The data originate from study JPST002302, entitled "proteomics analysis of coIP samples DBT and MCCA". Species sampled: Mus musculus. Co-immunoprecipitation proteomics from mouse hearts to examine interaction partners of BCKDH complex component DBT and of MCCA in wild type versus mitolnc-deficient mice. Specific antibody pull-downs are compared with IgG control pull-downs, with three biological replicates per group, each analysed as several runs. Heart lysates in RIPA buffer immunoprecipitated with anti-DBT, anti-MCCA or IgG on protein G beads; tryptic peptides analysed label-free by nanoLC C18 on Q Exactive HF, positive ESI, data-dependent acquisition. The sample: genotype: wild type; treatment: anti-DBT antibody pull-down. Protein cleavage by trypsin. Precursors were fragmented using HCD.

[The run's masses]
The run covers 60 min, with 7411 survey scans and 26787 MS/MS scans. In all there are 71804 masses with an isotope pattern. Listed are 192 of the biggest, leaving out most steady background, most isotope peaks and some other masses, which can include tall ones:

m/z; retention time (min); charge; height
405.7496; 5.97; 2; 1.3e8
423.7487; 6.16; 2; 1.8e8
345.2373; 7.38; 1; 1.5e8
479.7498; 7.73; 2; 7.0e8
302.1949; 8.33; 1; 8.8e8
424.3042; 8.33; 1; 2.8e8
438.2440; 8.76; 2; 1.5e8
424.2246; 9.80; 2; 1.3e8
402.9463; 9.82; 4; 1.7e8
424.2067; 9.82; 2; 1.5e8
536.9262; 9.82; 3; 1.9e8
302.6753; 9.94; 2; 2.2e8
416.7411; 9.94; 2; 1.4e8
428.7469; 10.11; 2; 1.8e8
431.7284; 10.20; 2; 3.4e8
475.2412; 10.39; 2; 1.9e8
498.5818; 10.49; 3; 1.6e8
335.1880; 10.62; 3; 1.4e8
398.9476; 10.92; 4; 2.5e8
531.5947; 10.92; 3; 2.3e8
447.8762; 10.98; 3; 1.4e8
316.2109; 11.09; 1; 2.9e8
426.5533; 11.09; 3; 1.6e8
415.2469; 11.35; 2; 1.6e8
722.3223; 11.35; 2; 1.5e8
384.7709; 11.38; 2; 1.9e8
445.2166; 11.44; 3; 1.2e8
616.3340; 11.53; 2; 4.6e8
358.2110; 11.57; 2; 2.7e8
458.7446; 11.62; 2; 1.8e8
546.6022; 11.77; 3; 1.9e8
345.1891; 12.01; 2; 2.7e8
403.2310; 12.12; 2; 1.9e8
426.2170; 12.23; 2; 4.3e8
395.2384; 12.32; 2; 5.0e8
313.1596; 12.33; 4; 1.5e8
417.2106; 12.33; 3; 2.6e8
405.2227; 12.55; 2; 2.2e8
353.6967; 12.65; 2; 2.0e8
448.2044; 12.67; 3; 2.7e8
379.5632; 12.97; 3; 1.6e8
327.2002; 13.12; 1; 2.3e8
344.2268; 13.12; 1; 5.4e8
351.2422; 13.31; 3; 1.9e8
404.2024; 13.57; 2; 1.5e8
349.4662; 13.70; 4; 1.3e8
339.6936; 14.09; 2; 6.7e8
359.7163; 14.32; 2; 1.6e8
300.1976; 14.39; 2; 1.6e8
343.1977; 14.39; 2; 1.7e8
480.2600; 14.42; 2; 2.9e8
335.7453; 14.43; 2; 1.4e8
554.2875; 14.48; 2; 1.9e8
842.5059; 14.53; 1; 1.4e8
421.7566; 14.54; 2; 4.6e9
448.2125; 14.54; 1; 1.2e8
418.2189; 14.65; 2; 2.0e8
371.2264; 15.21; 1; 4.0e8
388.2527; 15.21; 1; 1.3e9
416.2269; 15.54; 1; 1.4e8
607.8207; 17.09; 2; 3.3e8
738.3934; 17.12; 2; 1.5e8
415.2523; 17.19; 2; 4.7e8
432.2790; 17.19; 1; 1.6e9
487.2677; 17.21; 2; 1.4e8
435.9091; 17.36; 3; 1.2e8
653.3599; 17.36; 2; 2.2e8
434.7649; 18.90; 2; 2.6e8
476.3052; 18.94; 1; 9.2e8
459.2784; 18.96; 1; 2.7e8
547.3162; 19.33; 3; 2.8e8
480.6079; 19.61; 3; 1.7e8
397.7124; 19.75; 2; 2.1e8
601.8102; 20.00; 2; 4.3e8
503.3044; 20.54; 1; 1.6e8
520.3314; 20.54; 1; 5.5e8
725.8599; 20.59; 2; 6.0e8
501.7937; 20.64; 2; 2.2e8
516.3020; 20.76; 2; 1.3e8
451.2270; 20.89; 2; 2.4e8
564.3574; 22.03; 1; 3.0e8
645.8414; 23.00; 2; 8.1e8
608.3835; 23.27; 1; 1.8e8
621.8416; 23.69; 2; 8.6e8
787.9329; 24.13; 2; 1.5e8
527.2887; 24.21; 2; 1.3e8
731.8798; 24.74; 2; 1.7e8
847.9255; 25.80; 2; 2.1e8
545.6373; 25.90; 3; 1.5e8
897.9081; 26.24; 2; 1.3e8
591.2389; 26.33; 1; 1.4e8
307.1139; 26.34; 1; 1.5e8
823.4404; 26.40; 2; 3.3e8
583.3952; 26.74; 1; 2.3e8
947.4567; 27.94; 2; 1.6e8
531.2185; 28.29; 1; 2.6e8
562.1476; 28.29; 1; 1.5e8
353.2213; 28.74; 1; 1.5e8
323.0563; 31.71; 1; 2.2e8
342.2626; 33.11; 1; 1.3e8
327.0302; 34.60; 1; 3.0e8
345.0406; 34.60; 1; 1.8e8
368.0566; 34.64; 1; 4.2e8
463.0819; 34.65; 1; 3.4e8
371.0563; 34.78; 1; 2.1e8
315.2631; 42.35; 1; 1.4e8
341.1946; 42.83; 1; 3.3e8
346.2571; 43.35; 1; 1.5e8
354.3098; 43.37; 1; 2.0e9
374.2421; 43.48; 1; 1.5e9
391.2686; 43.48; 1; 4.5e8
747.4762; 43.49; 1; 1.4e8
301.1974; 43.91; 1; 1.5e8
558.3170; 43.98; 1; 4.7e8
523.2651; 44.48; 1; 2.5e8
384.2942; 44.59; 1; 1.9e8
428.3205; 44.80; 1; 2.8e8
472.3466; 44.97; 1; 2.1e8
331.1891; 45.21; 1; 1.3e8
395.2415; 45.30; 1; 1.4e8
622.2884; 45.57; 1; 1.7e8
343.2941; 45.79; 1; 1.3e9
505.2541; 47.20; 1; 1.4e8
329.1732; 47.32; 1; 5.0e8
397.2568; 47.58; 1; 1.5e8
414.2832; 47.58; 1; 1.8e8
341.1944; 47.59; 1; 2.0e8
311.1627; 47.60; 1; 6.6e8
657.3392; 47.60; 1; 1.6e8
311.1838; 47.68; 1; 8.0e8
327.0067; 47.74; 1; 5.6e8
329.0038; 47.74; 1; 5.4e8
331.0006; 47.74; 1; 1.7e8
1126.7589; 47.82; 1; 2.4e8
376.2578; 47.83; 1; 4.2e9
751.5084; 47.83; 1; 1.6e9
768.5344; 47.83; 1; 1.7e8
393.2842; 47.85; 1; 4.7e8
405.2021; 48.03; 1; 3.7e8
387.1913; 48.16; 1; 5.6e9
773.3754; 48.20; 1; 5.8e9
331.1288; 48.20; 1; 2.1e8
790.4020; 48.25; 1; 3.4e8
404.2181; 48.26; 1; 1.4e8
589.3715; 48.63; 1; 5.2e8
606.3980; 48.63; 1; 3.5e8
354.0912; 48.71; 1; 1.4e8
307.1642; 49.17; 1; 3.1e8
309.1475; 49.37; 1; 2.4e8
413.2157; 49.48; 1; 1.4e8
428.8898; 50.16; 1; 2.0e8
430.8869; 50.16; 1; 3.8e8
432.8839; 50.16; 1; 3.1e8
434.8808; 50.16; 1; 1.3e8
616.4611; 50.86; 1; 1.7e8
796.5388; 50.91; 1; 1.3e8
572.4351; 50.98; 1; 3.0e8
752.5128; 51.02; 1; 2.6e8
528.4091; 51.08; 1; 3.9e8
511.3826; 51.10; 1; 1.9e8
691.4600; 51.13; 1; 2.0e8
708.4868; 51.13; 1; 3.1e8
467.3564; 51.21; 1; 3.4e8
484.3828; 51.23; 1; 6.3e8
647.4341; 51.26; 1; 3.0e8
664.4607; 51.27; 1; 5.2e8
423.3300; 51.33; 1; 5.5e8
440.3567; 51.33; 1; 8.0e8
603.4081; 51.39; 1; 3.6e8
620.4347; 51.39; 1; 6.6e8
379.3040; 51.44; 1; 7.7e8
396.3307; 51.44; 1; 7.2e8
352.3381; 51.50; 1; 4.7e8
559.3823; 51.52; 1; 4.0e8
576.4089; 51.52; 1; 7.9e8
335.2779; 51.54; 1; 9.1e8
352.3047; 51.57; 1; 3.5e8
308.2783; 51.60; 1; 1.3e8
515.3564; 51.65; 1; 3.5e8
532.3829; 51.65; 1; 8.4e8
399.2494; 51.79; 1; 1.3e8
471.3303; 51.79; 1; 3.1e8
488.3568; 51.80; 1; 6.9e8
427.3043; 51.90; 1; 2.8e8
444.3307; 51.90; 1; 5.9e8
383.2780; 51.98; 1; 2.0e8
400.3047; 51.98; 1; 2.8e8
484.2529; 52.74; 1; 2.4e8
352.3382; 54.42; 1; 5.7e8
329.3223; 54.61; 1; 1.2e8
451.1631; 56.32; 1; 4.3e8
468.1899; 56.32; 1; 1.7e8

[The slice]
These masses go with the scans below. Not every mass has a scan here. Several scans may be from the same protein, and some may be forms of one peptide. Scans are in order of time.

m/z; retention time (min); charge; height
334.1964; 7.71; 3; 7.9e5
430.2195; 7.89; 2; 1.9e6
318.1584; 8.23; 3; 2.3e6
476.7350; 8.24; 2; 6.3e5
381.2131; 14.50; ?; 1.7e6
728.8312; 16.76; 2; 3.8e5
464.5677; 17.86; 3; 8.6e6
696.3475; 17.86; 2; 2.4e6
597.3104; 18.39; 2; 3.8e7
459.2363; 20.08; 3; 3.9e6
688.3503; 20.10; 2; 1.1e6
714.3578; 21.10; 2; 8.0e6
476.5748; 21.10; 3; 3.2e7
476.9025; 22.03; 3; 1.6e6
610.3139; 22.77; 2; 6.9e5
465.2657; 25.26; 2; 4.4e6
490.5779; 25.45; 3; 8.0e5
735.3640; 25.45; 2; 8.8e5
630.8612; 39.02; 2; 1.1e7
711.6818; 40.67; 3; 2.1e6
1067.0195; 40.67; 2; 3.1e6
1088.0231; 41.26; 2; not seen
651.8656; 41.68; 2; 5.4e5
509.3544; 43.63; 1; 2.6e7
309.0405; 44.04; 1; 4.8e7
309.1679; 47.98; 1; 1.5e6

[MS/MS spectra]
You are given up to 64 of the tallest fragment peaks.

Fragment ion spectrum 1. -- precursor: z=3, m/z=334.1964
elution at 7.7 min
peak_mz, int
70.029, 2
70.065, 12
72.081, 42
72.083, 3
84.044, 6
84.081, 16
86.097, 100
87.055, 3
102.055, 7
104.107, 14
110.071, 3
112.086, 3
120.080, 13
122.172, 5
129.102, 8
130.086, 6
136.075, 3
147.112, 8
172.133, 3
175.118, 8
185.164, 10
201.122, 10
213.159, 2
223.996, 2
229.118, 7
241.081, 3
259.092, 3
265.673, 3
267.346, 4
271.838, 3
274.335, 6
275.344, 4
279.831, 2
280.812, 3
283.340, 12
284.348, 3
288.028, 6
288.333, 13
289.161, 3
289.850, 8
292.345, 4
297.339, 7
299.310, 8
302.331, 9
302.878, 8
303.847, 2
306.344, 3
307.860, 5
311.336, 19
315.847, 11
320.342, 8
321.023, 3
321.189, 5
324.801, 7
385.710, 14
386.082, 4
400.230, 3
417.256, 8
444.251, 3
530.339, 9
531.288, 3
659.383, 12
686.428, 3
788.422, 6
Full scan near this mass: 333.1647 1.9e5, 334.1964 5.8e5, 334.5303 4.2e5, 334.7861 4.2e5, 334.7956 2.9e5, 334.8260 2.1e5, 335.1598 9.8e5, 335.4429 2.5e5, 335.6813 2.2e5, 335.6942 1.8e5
Peaks accounted for:
imm V 72.08
imm E-H2O 84.04
imm K-NH3 84.08
imm L/I 86.10
imm N 87.06
imm E 102.06
imm R-NH3 112.09
y1-H2O 129.10
y1-NH3 130.09
y1 147.11
a2 185.16
int(VE-CO) 201.12
b2 213.16
int(VE) 229.12
int(EE-H2O) 241.08
int(EE) 259.09
y4(2+) 265.67
y5-H2O(2+) 321.19
y6-H2O(2+) 385.71
y3-NH3 400.23
y3 417.26
y7(2+) 444.25
y4 530.34
y5 659.38
y6 788.42
Best candidate: IVEEINRK - 0.99

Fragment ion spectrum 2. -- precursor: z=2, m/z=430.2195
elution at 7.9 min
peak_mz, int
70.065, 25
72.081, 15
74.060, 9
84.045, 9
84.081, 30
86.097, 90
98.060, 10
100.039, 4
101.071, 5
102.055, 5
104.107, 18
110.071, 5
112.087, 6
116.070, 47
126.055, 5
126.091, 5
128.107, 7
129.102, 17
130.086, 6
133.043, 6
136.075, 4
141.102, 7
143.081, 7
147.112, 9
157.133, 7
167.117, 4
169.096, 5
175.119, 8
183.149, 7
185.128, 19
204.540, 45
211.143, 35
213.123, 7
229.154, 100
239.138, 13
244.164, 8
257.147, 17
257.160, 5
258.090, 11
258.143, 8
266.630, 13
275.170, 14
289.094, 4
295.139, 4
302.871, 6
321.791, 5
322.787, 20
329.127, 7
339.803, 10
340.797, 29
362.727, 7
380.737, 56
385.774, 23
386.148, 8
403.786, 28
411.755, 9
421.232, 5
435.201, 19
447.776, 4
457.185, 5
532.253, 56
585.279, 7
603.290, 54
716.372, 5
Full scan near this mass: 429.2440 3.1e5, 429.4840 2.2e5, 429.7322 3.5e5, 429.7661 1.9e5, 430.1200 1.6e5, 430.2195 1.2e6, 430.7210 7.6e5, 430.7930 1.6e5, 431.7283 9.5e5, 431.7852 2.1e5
Peaks accounted for:
imm V 72.08
imm E-H2O 84.05
imm K-NH3 84.08
imm L/I 86.10
imm E 102.06
b1 126.09
y1-H2O 129.10
y1-NH3 130.09
imm C(cam) 133.04
y1 147.11
y3-H2O 257.16
y3-NH3 258.14
y3 275.17
y4 435.20
Best candidate: [Delta:H(2)C(2)]-VGELC[Carbamidomethyl]AGK - 0.55

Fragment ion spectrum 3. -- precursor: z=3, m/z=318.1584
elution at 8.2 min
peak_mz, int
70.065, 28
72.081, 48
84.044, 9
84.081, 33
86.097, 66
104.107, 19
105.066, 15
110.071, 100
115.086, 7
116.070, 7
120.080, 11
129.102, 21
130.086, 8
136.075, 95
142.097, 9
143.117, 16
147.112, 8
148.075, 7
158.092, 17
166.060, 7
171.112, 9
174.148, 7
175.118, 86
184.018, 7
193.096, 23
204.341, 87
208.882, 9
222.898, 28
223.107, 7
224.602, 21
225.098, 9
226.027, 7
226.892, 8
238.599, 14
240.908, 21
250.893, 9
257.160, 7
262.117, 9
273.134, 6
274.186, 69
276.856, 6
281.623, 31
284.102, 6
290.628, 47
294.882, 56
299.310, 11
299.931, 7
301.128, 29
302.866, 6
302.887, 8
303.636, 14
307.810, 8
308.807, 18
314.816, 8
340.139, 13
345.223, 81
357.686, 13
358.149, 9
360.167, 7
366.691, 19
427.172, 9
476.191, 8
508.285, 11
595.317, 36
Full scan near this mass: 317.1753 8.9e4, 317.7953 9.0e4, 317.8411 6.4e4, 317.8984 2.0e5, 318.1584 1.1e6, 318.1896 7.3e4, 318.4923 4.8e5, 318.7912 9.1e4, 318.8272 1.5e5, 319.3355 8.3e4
Peaks accounted for:
imm V 72.08
imm H 110.07
imm Y 136.08
int(AV-CO) 143.12
y1-NH3 158.09
int(AV) 171.11
y1 175.12
a2 193.10
int(HS) 225.10
y2-NH3 257.16
int(YH-CO) 273.13
y2 274.19
int(YH) 301.13
y3 345.22
y6-H2O(2+) 357.69
b3 358.15
y6(2+) 366.69
b4-H2O 427.17
y4 508.29
y5 595.32
Best candidate: GYHSYAVR - 0.99

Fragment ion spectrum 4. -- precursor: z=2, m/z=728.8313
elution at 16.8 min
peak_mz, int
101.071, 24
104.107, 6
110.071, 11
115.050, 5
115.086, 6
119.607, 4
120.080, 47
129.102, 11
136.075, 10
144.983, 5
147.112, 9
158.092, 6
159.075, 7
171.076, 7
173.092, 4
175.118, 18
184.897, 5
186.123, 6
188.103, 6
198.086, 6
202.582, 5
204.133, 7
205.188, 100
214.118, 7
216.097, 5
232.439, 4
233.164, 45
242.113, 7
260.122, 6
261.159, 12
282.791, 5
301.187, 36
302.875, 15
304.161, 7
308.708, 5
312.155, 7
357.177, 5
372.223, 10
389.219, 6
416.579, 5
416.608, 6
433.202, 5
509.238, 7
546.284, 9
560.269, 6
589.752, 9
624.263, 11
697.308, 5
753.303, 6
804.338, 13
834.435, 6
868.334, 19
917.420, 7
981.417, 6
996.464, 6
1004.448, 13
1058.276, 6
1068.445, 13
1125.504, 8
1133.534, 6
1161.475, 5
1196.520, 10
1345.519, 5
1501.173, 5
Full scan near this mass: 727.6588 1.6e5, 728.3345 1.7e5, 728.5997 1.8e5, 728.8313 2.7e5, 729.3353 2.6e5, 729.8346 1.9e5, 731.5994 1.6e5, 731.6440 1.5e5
Peaks accounted for:
imm Q 101.07
imm F 120.08
y1-H2O 129.10
y1 147.11
a2 233.16
b2 261.16
b3 389.22
y4 509.24
y5-CH4SO 560.27
y10-H2O(2+) 589.75
y5 624.26
y6 753.30
y7-CH4SO 804.34
y7 868.33
y8-CH4SO 917.42
y8 981.42
y9-CH4SO 1004.45
y9 1068.45
y10 1196.52
Best candidate: FLQSLDEDNM[Oxidation]TK - 0.99

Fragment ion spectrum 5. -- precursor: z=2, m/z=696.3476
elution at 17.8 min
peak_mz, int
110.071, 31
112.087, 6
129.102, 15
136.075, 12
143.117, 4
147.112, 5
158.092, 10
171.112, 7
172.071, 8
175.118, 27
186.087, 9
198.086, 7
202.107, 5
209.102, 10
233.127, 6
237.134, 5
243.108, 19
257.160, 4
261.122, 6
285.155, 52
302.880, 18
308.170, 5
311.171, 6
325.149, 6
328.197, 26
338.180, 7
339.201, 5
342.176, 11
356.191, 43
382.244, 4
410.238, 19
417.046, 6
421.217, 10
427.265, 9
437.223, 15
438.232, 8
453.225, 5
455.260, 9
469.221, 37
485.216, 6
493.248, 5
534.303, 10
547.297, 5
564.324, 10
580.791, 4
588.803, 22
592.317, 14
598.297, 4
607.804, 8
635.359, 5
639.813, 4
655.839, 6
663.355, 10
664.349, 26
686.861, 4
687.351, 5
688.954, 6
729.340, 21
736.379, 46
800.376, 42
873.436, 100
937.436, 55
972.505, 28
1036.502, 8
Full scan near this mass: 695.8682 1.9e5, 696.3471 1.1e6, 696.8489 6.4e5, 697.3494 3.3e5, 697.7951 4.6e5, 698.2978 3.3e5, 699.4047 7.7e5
Peaks accounted for:
imm H 110.07
imm R-NH3 112.09
imm Y 136.08
a2 143.12
y1-NH3 158.09
b2 171.11
int(GN) 172.07
y1 175.12
int(NA) 186.09
int(HA) 209.10
int(VH) 237.13
int(GNA) 243.11
a3 257.16
b3 285.16
int(AVH) 308.17
a4 328.20
y2 338.18
int(GNAV) 342.18
b4 356.19
y3-CH4SO 421.22
a5 427.27
y7-CH4SO(2+) 437.22
b5-NH3 438.23
int(HAMI) 453.23
b5 455.26
y7(2+) 469.22
y3 485.22
y4-CH4SO 534.30
a6 564.32
b6 592.32
y4 598.30
a7 635.36
b7 663.36
precursor-CH4SO(2+) 664.35
y5 729.34
y6-CH4SO 736.38
y6 800.38
y7-CH4SO 873.44
y7 937.44
y8-CH4SO 972.51
y8 1036.50
Best candidate: LGNAVHAMIM[Oxidation]YR - 0.99

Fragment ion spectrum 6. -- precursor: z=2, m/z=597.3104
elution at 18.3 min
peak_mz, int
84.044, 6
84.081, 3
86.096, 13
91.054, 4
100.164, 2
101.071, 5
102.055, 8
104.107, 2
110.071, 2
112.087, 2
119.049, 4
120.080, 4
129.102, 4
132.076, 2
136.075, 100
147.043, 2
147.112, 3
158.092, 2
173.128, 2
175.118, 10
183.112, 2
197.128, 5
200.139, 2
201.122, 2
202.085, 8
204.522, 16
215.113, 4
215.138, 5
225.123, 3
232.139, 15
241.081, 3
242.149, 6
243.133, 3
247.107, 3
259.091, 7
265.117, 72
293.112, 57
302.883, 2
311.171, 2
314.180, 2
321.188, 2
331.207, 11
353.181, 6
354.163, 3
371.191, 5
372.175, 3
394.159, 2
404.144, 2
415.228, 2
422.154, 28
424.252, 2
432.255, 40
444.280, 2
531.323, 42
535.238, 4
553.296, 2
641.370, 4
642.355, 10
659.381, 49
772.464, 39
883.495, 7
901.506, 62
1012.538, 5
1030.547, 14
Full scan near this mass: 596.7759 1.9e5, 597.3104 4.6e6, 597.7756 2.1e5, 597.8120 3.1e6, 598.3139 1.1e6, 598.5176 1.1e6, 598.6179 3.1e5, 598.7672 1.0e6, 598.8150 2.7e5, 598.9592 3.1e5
Peaks accounted for:
imm E-H2O 84.04
imm L/I 86.10
imm Q 101.07
imm E 102.06
imm R-NH3 112.09
imm Y 136.08
y1-NH3 158.09
int(VT-CO) 173.13
y1 175.12
int(VT-H2O) 183.11
int(VT) 201.12
y2-NH3 215.11
int(EL-CO) 215.14
int(EL-H2O) 225.12
y2 232.14
int(EE-H2O) 241.08
int(LQ) 242.15
int(EL) 243.13
int(EE) 259.09
a2 265.12
b2 293.11
y3-NH3 314.18
y6-H2O(2+) 321.19
y3 331.21
int(ELQ-H2O) 353.18
int(EEL-H2O) 354.16
int(ELQ) 371.19
int(EEL) 372.18
a3 394.16
b3-H2O 404.14
y4-NH3 415.23
b3 422.15
y4 432.26
y5 531.32
b4 535.24
y6-H2O 641.37
y6-NH3 642.36
y6 659.38
y7 772.46
y8-H2O 883.50
y8 901.51
y9-H2O 1012.54
y9 1030.55
Best candidate: YEELQVTVGR - 0.99

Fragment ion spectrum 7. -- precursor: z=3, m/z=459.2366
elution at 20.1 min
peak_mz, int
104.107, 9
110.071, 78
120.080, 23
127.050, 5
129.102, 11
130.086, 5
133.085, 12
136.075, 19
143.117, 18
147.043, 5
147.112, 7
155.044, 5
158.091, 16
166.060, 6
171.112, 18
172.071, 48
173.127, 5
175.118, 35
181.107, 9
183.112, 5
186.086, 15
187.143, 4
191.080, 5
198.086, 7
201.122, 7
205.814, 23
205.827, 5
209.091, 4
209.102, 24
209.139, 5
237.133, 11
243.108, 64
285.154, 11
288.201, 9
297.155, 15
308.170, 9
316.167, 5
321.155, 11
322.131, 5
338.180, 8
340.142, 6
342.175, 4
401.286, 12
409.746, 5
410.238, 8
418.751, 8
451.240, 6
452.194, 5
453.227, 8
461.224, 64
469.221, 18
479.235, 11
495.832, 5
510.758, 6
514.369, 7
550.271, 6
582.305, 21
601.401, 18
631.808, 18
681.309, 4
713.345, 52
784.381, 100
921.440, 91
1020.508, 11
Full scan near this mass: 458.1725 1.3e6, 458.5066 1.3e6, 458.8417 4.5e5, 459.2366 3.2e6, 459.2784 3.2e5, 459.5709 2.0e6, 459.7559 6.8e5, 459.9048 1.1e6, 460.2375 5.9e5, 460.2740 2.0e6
Relative to scan 5, this peptide measures about 15.99 Da lighter. The peaks in common include that scan's b2, b3, y1 and y2. Moved by the same mass: scan 5's y3 to 469.22, y4 to 582.31, y5 to 713.35, y6 to 784.38, y7 to 921.44.
Peaks accounted for:
imm H 110.07
imm Y 136.08
a2 143.12
y1-NH3 158.09
b2 171.11
int(GN) 172.07
y1 175.12
int(HA-CO) 181.11
int(NA) 186.09
int(HA) 209.10
int(VH-CO) 209.14
int(VH) 237.13
int(GNA) 243.11
b3 285.15
int(AVH) 308.17
int(AMI) 316.17
y2-NH3 321.16
y2 338.18
int(HAM) 340.14
int(GNAV) 342.18
y3-NH3 452.19
int(HAMI) 453.23
y7(2+) 461.22
y3 469.22
y8(2+) 510.76
y4 582.31
y11(2+) 631.81
y5 713.35
y6 784.38
y7 921.44
y8 1020.51
Best candidate: LGNAVHAMIMYR - 0.99

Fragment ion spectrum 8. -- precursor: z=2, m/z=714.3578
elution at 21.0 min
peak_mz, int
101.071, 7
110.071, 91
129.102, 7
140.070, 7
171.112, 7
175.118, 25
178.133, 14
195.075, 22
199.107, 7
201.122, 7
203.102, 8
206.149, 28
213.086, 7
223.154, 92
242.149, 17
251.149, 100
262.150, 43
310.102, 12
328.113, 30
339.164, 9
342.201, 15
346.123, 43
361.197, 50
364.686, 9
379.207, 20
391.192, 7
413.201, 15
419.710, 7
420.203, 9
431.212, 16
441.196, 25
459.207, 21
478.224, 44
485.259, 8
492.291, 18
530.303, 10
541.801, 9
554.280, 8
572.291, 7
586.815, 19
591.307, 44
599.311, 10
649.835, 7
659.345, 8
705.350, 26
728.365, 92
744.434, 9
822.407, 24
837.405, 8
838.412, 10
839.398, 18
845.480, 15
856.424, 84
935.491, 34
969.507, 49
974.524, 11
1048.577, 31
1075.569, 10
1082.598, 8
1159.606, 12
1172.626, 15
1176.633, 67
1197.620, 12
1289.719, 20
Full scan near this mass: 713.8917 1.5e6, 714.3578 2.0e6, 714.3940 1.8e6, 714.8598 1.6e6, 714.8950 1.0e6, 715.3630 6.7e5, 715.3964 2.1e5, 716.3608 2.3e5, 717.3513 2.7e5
Peaks accounted for:
imm Q 101.07
imm H 110.07
y1 175.12
int(LS) 201.12
a2 203.10
b2-H2O 213.09
int(LQ) 242.15
y2 262.15
b3-H2O 328.11
int(DLL) 342.20
b3 346.12
y6(2+) 364.69
y3 391.19
y7-H2O(2+) 419.71
y7-NH3(2+) 420.20
a4 431.21
b4-H2O 441.20
b4 459.21
y4 478.22
y8(2+) 485.26
y9(2+) 541.80
b5-H2O 554.28
b5 572.29
y5 591.31
y10(2+) 599.31
y11(2+) 649.84
precursor-H2O(2+) 705.35
y6 728.37
b7 837.41
y7-H2O 838.41
y7-NH3 839.40
y7 856.42
y8 969.51
y9 1082.60
y10 1197.62
Best candidate: ETDLLQHLSESR - 0.99
Probably co-isolated: HLQIIYEINQR, charge 2, m/z 713.89; its peaks: b2 251.15, b3 379.21, b4 492.29, y4 530.30, y5 659.35, y6 822.41, y7 935.49, y8 1048.58, y9 1176.63, y10 1289.72

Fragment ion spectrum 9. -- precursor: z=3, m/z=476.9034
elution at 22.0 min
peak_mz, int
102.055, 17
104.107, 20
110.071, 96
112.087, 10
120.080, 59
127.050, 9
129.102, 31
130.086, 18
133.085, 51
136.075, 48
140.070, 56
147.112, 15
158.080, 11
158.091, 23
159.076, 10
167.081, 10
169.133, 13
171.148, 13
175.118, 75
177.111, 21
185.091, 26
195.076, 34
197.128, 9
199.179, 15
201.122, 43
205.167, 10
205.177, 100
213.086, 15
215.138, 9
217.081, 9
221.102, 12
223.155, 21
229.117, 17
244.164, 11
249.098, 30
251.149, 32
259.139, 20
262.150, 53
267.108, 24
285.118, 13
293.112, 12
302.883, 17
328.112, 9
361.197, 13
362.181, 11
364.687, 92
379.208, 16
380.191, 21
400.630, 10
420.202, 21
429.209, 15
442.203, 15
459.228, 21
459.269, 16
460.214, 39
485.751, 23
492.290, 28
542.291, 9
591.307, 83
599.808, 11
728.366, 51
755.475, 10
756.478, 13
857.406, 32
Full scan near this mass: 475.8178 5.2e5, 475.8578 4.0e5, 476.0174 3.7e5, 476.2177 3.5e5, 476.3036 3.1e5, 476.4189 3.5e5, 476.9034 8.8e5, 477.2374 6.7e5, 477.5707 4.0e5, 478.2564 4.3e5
Against scan 8, the neutral mass is about 0.99 Da heavier. Shared peaks include that scan's y1, y2, y5, y6 and y6(2+). Moved by the same mass, divided by the ion's charge: scan 8's y7 to 857.41, y8(2+) to 485.75, y9(2+) to 542.29, y10(2+) to 599.81.
Peaks accounted for:
a1 102.06
imm H 110.07
imm R-NH3 112.09
y1-NH3 158.09
y1 175.12
b2-H2O 213.09
y2 262.15
b3-H2O 328.11
y6(2+) 364.69
int(LQ[Deamidated]H) 380.19
y7-H2O(2+) 420.20
y7(2+) 429.21
y4-H2O 460.21
y8(2+) 485.75
y9(2+) 542.29
y5 591.31
y10(2+) 599.81
y6 728.37
y7 857.41
Best candidate: ETDLLQ[Deamidated]HLSESR - 0.99

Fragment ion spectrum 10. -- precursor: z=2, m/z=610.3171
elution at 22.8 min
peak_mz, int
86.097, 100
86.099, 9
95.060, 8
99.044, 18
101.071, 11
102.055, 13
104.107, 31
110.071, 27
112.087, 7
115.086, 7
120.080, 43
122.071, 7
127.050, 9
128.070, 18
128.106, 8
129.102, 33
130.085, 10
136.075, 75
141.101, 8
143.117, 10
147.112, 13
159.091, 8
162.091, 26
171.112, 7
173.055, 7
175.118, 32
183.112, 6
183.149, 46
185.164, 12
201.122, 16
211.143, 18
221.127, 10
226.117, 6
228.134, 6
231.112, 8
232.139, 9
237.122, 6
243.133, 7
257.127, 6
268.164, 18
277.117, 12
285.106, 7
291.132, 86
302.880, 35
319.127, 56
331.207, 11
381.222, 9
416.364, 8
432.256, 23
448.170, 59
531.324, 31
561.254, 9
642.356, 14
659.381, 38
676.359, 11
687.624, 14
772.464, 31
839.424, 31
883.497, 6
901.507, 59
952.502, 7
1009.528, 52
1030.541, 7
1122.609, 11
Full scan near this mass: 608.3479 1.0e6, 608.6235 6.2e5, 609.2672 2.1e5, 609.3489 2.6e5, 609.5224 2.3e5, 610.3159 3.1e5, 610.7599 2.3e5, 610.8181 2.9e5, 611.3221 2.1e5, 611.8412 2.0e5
Compared with scan 6, this peptide measures about 26.01 Da heavier. Recurring here: that scan's y2, y3, y4, y5, y6, y7, y8 and y9. Shifted by that mass: scan 6's b2 to 319.13, b3 to 448.17, b4 to 561.25.
Peaks accounted for:
imm L/I 86.10
imm Q 101.07
imm E 102.06
imm R-NH3 112.09
imm Y 136.08
a1 162.09
y1 175.12
int(VT-H2O) 183.11
int(VT) 201.12
int(QV) 228.13
y2 232.14
int(EL) 243.13
a2 291.13
b2 319.13
y3 331.21
y4 432.26
b3 448.17
y5 531.32
b4 561.25
y6-NH3 642.36
y6 659.38
y7 772.46
y8-H2O 883.50
y8 901.51
y9 1030.54
Best candidate: [Delta:H(2)C(2)]-YEELQVTVGR - 0.85

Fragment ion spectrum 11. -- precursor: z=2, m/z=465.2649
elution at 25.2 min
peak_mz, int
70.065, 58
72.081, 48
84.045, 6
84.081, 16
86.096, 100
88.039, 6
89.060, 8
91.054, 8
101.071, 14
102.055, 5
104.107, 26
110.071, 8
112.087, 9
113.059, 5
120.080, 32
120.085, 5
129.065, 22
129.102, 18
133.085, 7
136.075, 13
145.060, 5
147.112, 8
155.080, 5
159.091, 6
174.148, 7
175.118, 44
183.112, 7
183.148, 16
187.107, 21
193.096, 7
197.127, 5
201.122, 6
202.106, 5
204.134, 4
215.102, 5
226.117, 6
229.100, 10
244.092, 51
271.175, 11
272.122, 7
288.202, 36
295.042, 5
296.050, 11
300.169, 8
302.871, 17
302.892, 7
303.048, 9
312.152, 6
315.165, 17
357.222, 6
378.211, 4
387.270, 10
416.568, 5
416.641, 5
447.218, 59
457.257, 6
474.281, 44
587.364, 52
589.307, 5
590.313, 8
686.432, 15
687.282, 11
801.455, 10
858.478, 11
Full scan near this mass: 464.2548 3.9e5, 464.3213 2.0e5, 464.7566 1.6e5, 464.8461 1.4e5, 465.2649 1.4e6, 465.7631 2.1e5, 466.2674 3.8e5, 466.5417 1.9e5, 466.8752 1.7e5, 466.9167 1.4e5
Peaks accounted for:
imm V 72.08
imm L/I 86.10
imm D 88.04
a2 101.07
imm R-NH3 112.09
b2 129.07
imm W 159.09
y1 175.12
int(DV-CO) 187.11
int(DV) 215.10
b3 244.09
y2-NH3 271.18
int(GDV) 272.12
y2 288.20
int(LW) 300.17
y3-NH3 457.26
y3 474.28
y4 587.36
y5 686.43
y6 801.46
y7 858.48
Best candidate: AGDVLWLR - 0.99

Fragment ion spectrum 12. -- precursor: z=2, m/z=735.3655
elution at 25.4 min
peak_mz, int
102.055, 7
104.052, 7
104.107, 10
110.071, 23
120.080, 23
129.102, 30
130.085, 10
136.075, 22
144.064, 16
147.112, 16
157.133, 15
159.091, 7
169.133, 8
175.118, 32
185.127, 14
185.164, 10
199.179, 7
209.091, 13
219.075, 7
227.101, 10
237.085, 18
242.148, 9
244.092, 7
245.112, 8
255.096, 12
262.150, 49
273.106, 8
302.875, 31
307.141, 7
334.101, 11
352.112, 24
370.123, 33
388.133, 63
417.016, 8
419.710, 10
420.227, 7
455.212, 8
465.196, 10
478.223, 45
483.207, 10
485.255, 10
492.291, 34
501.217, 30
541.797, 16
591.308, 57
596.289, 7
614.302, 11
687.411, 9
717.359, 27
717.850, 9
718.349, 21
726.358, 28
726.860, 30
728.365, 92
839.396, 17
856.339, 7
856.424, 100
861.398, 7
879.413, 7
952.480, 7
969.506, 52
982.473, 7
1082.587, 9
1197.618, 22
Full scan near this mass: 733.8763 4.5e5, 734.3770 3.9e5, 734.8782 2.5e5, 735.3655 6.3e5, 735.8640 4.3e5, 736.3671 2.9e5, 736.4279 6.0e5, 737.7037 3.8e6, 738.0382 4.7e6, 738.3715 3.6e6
Against scan 8, the neutral mass is about 42.02 Da heavier. Recurring here: scan 8's y5, y6, y7, y8, y8(2+), y9, y9(2+) and y10. Shifted by that mass: that scan's b3 to 388.13, b4 to 501.22, b5 to 614.30, b7 to 879.41.
Peaks accounted for:
imm E 102.06
imm H 110.07
a1 144.06
y1 175.12
int(LQ) 242.15
a2 245.11
b2-H2O 255.10
y2 262.15
b2 273.11
b3-H2O 370.12
b3 388.13
y7-H2O(2+) 419.71
y4 478.22
b4-H2O 483.21
y8(2+) 485.26
int(LLQH) 492.29
b4 501.22
y9(2+) 541.80
y5 591.31
b5-H2O 596.29
b5 614.30
precursor-H2O(2+) 726.36
precursor-H2O(2+) isotope 726.86
y6 728.37
y7-NH3 839.40
y7 856.42
b7-H2O 861.40
b7 879.41
y8-NH3 952.48
y8 969.51
y9 1082.59
y10 1197.62
Best candidate: [Acetyl]-ETDLLQHLSESR - 0.85

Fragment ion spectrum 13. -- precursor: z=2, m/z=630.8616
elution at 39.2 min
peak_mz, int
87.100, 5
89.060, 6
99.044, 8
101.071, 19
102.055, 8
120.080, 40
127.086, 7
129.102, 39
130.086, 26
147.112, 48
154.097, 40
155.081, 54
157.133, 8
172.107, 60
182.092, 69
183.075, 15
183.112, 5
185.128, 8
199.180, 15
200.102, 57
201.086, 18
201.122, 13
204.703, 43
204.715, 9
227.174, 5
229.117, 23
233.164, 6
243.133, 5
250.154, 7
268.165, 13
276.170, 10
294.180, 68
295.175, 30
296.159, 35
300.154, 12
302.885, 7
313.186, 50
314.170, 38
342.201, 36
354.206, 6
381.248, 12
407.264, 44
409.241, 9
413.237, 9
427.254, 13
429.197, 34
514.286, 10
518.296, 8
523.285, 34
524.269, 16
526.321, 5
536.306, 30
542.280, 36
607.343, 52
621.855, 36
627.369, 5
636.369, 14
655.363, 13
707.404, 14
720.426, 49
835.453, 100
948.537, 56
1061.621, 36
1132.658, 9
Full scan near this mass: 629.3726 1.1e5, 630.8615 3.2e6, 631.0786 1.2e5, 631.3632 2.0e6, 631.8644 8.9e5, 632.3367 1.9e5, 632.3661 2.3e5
Peaks accounted for:
a1 101.07
imm E 102.06
imm F 120.08
y1-H2O 129.10
y1-NH3 130.09
y1 147.11
int(AL-CO) 157.13
a2 172.11
b2-H2O 182.09
b2-NH3 183.08
int(AL) 185.13
int(LL-CO) 199.18
b2 200.10
int(AE) 201.09
int(LD-CO) 201.12
int(LL) 227.17
int(LD) 229.12
int(EL) 243.13
y2-H2O 276.17
y2 294.18
b3-H2O 295.18
b3-NH3 296.16
int(DIA) 300.15
b3 313.19
int(IAE) 314.17
int(LLD) 342.20
y3 407.26
b4-NH3 409.24
int(ALLD) 413.24
int(IAEL) 427.25
int(DIAE) 429.20
y4-H2O 518.30
b5-H2O 523.29
b5-NH3 524.27
y4 536.31
y5 607.34
precursor-H2O(2+) 621.86
b6-H2O 636.37
b7-H2O 707.40
y6 720.43
y7 835.45
y8 948.54
y9 1061.62
y10 1132.66
Best candidate: QALLDIAELFK - 0.99

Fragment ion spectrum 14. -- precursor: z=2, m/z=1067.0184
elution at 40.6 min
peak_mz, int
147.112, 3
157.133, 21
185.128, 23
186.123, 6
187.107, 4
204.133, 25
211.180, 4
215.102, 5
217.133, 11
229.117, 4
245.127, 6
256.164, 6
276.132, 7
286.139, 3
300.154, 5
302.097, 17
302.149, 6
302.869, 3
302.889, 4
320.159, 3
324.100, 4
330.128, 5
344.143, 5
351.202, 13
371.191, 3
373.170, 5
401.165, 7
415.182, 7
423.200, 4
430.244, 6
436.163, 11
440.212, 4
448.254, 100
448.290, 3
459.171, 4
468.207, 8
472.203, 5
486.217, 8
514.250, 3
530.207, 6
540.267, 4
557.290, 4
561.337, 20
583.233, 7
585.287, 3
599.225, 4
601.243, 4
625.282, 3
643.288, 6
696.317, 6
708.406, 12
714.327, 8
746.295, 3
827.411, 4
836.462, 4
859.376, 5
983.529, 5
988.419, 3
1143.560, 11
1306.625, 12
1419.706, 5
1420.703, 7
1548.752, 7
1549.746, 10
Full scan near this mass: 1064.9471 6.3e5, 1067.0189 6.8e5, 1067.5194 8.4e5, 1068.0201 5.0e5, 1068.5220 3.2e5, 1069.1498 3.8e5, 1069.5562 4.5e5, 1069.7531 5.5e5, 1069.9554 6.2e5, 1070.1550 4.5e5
Peaks accounted for:
y1 147.11
a2 157.13
b2 185.13
y2-H2O 186.12
y2-NH3 187.11
y2 204.13
int(DV) 215.10
int(PF-CO) 217.13
int(VE) 229.12
int(PF) 245.13
b3 256.16
int(FQ) 276.13
int(LAD) 300.15
int(ADD) 302.10
int(PFG) 302.15
int(YC[Carbamidomethyl]) 324.10
int(DDV) 330.13
int(DVE) 344.14
y3 351.20
b4 371.19
int(ADDV) 401.17
int(LADD) 415.18
int(FQF) 423.20
y4-H2O 430.24
int(C[Carbamidomethyl]FQ) 436.16
y4 448.25
int(DDVE) 459.17
b5-H2O 468.21
b5 486.22
a6 557.29
y5 561.34
int(C[Carbamidomethyl]FQF) 583.23
b6 585.29
int(YC[Carbamidomethyl]FQ) 599.23
b7-H2O 696.32
y6 708.41
b7 714.33
b8 827.41
y7 836.46
y8 983.53
y9 1143.56
y10 1306.63
y11 1419.71
y11 isotope 1420.70
y12 1548.75
y12 isotope 1549.75
Best candidate: ALADDVELYC[Carbamidomethyl]FQFLPFGK - 0.99

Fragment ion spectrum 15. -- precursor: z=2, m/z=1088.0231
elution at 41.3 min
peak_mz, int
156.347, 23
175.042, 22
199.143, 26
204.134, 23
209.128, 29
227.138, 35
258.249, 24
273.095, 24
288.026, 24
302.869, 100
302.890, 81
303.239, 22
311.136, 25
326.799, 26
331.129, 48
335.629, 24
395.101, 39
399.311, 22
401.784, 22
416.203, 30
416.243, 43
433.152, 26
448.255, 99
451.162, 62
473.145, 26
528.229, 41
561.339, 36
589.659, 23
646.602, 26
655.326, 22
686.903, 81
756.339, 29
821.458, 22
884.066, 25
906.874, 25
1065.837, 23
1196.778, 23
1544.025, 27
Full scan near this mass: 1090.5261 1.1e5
Peaks accounted for:
a2 199.14
y2 204.13
b2-H2O 209.13
b2 227.14
y4 448.26
b5 528.23
y5 561.34
b7 756.34
Best candidate: [Acetyl]-ALADDVELYC[Carbamidomethyl]FQFLPFGK - 0.35

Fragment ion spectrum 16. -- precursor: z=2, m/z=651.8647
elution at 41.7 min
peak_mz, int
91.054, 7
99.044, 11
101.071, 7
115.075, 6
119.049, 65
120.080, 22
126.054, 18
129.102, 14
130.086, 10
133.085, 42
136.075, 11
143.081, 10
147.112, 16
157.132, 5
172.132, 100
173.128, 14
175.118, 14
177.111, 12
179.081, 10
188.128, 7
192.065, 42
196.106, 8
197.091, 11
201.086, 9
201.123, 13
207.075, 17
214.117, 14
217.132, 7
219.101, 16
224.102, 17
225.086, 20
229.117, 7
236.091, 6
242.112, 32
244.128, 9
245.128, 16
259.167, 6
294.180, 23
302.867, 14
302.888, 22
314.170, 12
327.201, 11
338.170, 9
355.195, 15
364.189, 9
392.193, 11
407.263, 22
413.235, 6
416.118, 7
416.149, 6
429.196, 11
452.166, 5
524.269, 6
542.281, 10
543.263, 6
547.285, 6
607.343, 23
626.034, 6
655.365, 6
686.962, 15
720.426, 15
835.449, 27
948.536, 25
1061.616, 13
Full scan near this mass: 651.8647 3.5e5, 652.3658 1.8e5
Compared with scan 13, this peptide measures about 42.01 Da heavier. Recurring here: that scan's y1, y2, y3, y5, y6, y7, y8 and y9. Moved by the same mass: scan 13's b2 to 242.11, b3 to 355.20.
Peaks accounted for:
imm Q 101.07
imm F 120.08
y1-H2O 129.10
y1-NH3 130.09
a1 143.08
y1 147.11
a2 214.12
b2-H2O 224.10
b2-NH3 225.09
b2 242.11
y2 294.18
int(IAE) 314.17
a3 327.20
b3-NH3 338.17
b3 355.20
y3 407.26
int(ALLD) 413.24
int(DIAE) 429.20
y5 607.34
y6 720.43
y7 835.45
y8 948.54
y9 1061.62
Best candidate: [Acetyl]-QALLDIAELFK - 0.60

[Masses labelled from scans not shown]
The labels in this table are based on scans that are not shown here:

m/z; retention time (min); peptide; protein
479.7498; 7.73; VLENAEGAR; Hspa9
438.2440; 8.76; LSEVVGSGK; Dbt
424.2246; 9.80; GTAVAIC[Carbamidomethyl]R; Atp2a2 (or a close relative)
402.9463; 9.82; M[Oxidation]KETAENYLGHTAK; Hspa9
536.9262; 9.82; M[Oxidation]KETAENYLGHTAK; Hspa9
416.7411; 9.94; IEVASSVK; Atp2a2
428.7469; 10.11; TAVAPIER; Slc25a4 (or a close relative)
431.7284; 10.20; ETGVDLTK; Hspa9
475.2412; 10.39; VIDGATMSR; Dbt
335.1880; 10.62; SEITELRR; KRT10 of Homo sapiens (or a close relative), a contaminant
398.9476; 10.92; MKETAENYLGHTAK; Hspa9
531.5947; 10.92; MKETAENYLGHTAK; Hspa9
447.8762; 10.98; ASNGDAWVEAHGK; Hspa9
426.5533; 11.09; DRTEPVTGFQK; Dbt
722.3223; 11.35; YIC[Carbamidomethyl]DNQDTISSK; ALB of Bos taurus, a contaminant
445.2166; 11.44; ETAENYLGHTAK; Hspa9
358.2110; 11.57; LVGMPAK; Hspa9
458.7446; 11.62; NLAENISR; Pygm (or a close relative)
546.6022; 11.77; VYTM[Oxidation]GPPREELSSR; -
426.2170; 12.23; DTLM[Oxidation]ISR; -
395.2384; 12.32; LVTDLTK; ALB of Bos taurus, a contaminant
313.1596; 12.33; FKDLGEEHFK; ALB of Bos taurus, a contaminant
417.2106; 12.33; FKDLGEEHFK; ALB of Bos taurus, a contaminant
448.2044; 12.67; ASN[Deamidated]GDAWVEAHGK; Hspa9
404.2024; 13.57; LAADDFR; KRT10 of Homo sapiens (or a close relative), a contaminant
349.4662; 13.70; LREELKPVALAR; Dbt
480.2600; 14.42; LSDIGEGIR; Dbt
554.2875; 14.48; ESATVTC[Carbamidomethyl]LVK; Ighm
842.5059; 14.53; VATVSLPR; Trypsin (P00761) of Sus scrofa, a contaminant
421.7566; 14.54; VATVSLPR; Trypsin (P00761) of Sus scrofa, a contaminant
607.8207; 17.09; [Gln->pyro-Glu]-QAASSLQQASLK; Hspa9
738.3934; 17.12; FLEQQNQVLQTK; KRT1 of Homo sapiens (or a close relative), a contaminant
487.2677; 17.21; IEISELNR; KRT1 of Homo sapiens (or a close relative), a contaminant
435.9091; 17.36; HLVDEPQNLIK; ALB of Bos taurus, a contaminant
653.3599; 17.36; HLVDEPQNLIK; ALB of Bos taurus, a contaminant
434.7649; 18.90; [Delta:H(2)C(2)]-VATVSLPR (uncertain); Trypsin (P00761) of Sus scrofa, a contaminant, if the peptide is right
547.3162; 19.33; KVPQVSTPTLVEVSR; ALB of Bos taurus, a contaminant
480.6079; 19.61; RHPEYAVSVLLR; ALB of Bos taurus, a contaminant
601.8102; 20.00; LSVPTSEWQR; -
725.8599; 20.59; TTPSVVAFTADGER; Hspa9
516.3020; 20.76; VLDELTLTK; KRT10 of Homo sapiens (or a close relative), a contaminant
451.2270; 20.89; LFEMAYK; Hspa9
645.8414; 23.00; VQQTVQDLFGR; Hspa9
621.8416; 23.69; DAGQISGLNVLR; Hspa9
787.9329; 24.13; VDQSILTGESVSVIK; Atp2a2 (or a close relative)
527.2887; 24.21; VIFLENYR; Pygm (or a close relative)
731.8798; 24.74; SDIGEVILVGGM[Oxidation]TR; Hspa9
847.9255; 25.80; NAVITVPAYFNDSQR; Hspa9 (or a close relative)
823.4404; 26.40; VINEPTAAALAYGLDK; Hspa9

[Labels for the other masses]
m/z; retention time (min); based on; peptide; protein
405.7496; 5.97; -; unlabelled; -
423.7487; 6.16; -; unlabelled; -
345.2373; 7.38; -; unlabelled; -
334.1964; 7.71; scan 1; IVEEINRK; Fermt3
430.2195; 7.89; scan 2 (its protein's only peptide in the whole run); [Delta:H(2)C(2)]-VGELC[Carbamidomethyl]AGK (uncertain); Vcl, if the peptide is right (rests on one peptide)
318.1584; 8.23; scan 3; GYHSYAVR; Jph2
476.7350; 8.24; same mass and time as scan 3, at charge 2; GYHSYAVR; Jph2
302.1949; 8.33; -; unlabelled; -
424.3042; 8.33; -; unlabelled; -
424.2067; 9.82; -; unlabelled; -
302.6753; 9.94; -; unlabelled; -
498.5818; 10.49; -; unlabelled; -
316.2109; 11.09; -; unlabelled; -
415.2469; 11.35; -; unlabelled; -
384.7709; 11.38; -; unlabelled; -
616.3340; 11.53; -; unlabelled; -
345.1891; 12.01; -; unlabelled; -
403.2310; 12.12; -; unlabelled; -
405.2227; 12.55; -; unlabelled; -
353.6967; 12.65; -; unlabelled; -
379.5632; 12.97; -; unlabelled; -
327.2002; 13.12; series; likely a PEG-type polymer or detergent, one of a series 44.026 Da apart in neutral mass; -
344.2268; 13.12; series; likely a PEG-type polymer or detergent, one of a series 44.026 Da apart in neutral mass; -
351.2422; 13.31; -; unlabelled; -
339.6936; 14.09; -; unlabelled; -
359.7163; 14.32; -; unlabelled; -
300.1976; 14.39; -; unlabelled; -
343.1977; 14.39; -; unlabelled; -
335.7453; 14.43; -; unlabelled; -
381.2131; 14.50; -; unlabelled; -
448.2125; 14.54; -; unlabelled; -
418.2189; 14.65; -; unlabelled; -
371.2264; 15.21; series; likely a PEG-type polymer or detergent, one of a series 44.026 Da apart in neutral mass; -
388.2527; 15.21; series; likely a PEG-type polymer or detergent, one of a series 44.026 Da apart in neutral mass; -
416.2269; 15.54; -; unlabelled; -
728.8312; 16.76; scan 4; FLQSLDEDNM[Oxidation]TK; Tnni3k
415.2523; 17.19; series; likely a PEG-type polymer or detergent, one of a series 44.026 Da apart in neutral mass; -
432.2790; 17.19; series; likely a PEG-type polymer or detergent, one of a series 44.026 Da apart in neutral mass; -
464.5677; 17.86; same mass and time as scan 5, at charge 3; LGNAVHAMIM[Oxidation]YR; Cpt1b
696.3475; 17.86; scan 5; LGNAVHAMIM[Oxidation]YR; Cpt1b
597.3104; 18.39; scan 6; YEELQVTVGR; KRT2 of Homo sapiens (or a close relative), a contaminant
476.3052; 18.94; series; likely a PEG-type polymer or detergent, one of a series 44.026 Da apart in neutral mass; -
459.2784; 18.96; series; likely a PEG-type polymer or detergent, one of a series 44.026 Da apart in neutral mass; -
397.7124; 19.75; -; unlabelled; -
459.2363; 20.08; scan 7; LGNAVHAMIMYR; Cpt1b
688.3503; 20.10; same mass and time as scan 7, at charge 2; LGNAVHAMIMYR; Cpt1b
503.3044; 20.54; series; likely a PEG-type polymer or detergent, one of a series 44.026 Da apart in neutral mass; -
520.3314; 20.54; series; likely a PEG-type polymer or detergent, one of a series 44.026 Da apart in neutral mass; -
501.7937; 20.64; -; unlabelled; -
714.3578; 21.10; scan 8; ETDLLQHLSESR; Cpt1b
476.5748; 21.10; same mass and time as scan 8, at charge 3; ETDLLQHLSESR; Cpt1b
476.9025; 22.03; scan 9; ETDLLQ[Deamidated]HLSESR; Cpt1b
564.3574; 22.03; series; likely a PEG-type polymer or detergent, one of a series 44.026 Da apart in neutral mass; -
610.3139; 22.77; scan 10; [Delta:H(2)C(2)]-YEELQVTVGR; KRT2 of Homo sapiens (or a close relative), a contaminant
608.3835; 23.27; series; likely a PEG-type polymer or detergent, one of a series 44.026 Da apart in neutral mass; -
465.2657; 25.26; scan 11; AGDVLWLR; Fermt3
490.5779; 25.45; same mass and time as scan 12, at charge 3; [Acetyl]-ETDLLQHLSESR; Cpt1b
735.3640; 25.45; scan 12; [Acetyl]-ETDLLQHLSESR; Cpt1b
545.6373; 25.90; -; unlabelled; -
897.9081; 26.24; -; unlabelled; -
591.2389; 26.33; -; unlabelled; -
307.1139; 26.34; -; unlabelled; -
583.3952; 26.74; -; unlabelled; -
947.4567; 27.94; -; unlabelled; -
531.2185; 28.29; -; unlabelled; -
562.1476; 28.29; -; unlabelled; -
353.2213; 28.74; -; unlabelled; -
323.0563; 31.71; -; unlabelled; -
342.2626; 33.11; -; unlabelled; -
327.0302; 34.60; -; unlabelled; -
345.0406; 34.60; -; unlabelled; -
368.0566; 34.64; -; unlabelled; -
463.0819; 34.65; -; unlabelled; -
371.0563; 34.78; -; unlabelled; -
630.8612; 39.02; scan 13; QALLDIAELFK; Cpt1b
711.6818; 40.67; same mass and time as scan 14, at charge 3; ALADDVELYC[Carbamidomethyl]FQFLPFGK; Cpt1b
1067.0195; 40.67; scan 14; ALADDVELYC[Carbamidomethyl]FQFLPFGK; Cpt1b
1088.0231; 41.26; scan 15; [Acetyl]-ALADDVELYC[Carbamidomethyl]FQFLPFGK (only a guess); Cpt1b, if the peptide is right
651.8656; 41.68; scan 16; [Acetyl]-QALLDIAELFK (uncertain); Cpt1b, if the peptide is right
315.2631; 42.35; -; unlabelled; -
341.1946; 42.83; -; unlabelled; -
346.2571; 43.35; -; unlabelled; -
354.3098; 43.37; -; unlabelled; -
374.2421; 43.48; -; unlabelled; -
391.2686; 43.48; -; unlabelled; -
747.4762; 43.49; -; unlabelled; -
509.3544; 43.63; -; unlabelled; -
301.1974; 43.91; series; likely a PEG-type polymer or detergent, one of a series 44.026 Da apart in neutral mass; -
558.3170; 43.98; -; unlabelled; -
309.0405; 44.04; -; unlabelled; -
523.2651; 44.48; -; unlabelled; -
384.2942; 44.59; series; likely a PEG-type polymer or detergent, one of a series 44.026 Da apart in neutral mass; -
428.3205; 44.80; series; likely a PEG-type polymer or detergent, one of a series 44.026 Da apart in neutral mass; -
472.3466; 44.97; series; likely a PEG-type polymer or detergent, one of a series 44.026 Da apart in neutral mass; -
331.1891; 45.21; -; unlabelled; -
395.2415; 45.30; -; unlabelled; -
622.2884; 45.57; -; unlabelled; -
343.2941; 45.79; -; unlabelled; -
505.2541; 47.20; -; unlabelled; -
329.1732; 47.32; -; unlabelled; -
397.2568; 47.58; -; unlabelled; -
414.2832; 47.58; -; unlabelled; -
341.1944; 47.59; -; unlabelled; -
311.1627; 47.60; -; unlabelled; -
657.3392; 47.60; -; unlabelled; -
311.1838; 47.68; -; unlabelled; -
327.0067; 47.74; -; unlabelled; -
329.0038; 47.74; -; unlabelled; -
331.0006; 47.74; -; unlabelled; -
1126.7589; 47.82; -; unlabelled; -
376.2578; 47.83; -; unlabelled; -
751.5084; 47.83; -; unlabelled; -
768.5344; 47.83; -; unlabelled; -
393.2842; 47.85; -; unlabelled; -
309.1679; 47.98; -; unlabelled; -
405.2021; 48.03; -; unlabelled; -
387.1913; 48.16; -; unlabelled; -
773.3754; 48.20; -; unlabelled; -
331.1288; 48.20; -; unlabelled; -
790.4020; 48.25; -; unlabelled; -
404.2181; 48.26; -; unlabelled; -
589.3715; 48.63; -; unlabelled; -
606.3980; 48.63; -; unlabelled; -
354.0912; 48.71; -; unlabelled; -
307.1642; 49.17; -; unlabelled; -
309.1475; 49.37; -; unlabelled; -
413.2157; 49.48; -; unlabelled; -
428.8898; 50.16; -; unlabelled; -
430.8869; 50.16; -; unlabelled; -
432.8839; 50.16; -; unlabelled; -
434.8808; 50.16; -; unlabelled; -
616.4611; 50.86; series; likely a PEG-type polymer or detergent, one of a series 44.026 Da apart in neutral mass; -
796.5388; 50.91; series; likely a PEG-type polymer or detergent, one of a series 44.026 Da apart in neutral mass; -
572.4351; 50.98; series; likely a PEG-type polymer or detergent, one of a series 44.026 Da apart in neutral mass; -
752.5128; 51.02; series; likely a PEG-type polymer or detergent, one of a series 44.026 Da apart in neutral mass; -
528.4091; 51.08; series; likely a PEG-type polymer or detergent, one of a series 44.026 Da apart in neutral mass; -
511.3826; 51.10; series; likely a PEG-type polymer or detergent, one of a series 44.026 Da apart in neutral mass; -
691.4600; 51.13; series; likely a PEG-type polymer or detergent, one of a series 44.026 Da apart in neutral mass; -
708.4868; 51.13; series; likely a PEG-type polymer or detergent, one of a series 44.026 Da apart in neutral mass; -
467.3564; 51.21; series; likely a PEG-type polymer or detergent, one of a series 44.026 Da apart in neutral mass; -
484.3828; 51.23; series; likely a PEG-type polymer or detergent, one of a series 44.026 Da apart in neutral mass; -
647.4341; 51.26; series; likely a PEG-type polymer or detergent, one of a series 44.026 Da apart in neutral mass; -
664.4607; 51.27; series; likely a PEG-type polymer or detergent, one of a series 44.026 Da apart in neutral mass; -
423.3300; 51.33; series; likely a PEG-type polymer or detergent, one of a series 44.026 Da apart in neutral mass; -
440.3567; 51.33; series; likely a PEG-type polymer or detergent, one of a series 44.026 Da apart in neutral mass; -
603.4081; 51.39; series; likely a PEG-type polymer or detergent, one of a series 44.026 Da apart in neutral mass; -
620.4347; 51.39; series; likely a PEG-type polymer or detergent, one of a series 44.026 Da apart in neutral mass; -
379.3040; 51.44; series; likely a PEG-type polymer or detergent, one of a series 44.026 Da apart in neutral mass; -
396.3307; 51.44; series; likely a PEG-type polymer or detergent, one of a series 44.026 Da apart in neutral mass; -
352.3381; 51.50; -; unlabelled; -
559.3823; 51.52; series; likely a PEG-type polymer or detergent, one of a series 44.026 Da apart in neutral mass; -
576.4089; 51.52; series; likely a PEG-type polymer or detergent, one of a series 44.026 Da apart in neutral mass; -
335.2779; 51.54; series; likely a PEG-type polymer or detergent, one of a series 44.026 Da apart in neutral mass; -
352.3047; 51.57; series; likely a PEG-type polymer or detergent, one of a series 44.026 Da apart in neutral mass; -
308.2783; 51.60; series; likely a PEG-type polymer or detergent, one of a series 44.026 Da apart in neutral mass; -
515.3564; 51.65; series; likely a PEG-type polymer or detergent, one of a series 44.026 Da apart in neutral mass; -
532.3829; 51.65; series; likely a PEG-type polymer or detergent, one of a series 44.026 Da apart in neutral mass; -
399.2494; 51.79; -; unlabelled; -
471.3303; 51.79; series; likely a PEG-type polymer or detergent, one of a series 44.026 Da apart in neutral mass; -
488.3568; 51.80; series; likely a PEG-type polymer or detergent, one of a series 44.026 Da apart in neutral mass; -
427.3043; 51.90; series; likely a PEG-type polymer or detergent, one of a series 44.026 Da apart in neutral mass; -
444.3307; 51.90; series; likely a PEG-type polymer or detergent, one of a series 44.026 Da apart in neutral mass; -
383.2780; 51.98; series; likely a PEG-type polymer or detergent, one of a series 44.026 Da apart in neutral mass; -
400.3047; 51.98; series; likely a PEG-type polymer or detergent, one of a series 44.026 Da apart in neutral mass; -
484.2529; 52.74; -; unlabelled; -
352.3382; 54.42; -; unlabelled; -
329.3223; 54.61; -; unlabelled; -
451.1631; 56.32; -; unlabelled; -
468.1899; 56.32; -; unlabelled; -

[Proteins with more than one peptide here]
- Scans 1 and 11: 2 peptides of Fermitin family homolog 3 (Fermt3, Q8K1B8). These scans cover residues 49-56 and 243-250 of its 665 residues.
- Scans 5, 7, 8, 9, 12, 13 and 14: 4 peptides of Carnitine O-palmitoyltransferase 1, muscle isoform (Cpt1b, Q924X2). These scans cover residues 274-285, 322-333, 539-556 and 756-766 of its 772 residues. Scans 15 and 16 may belong here too.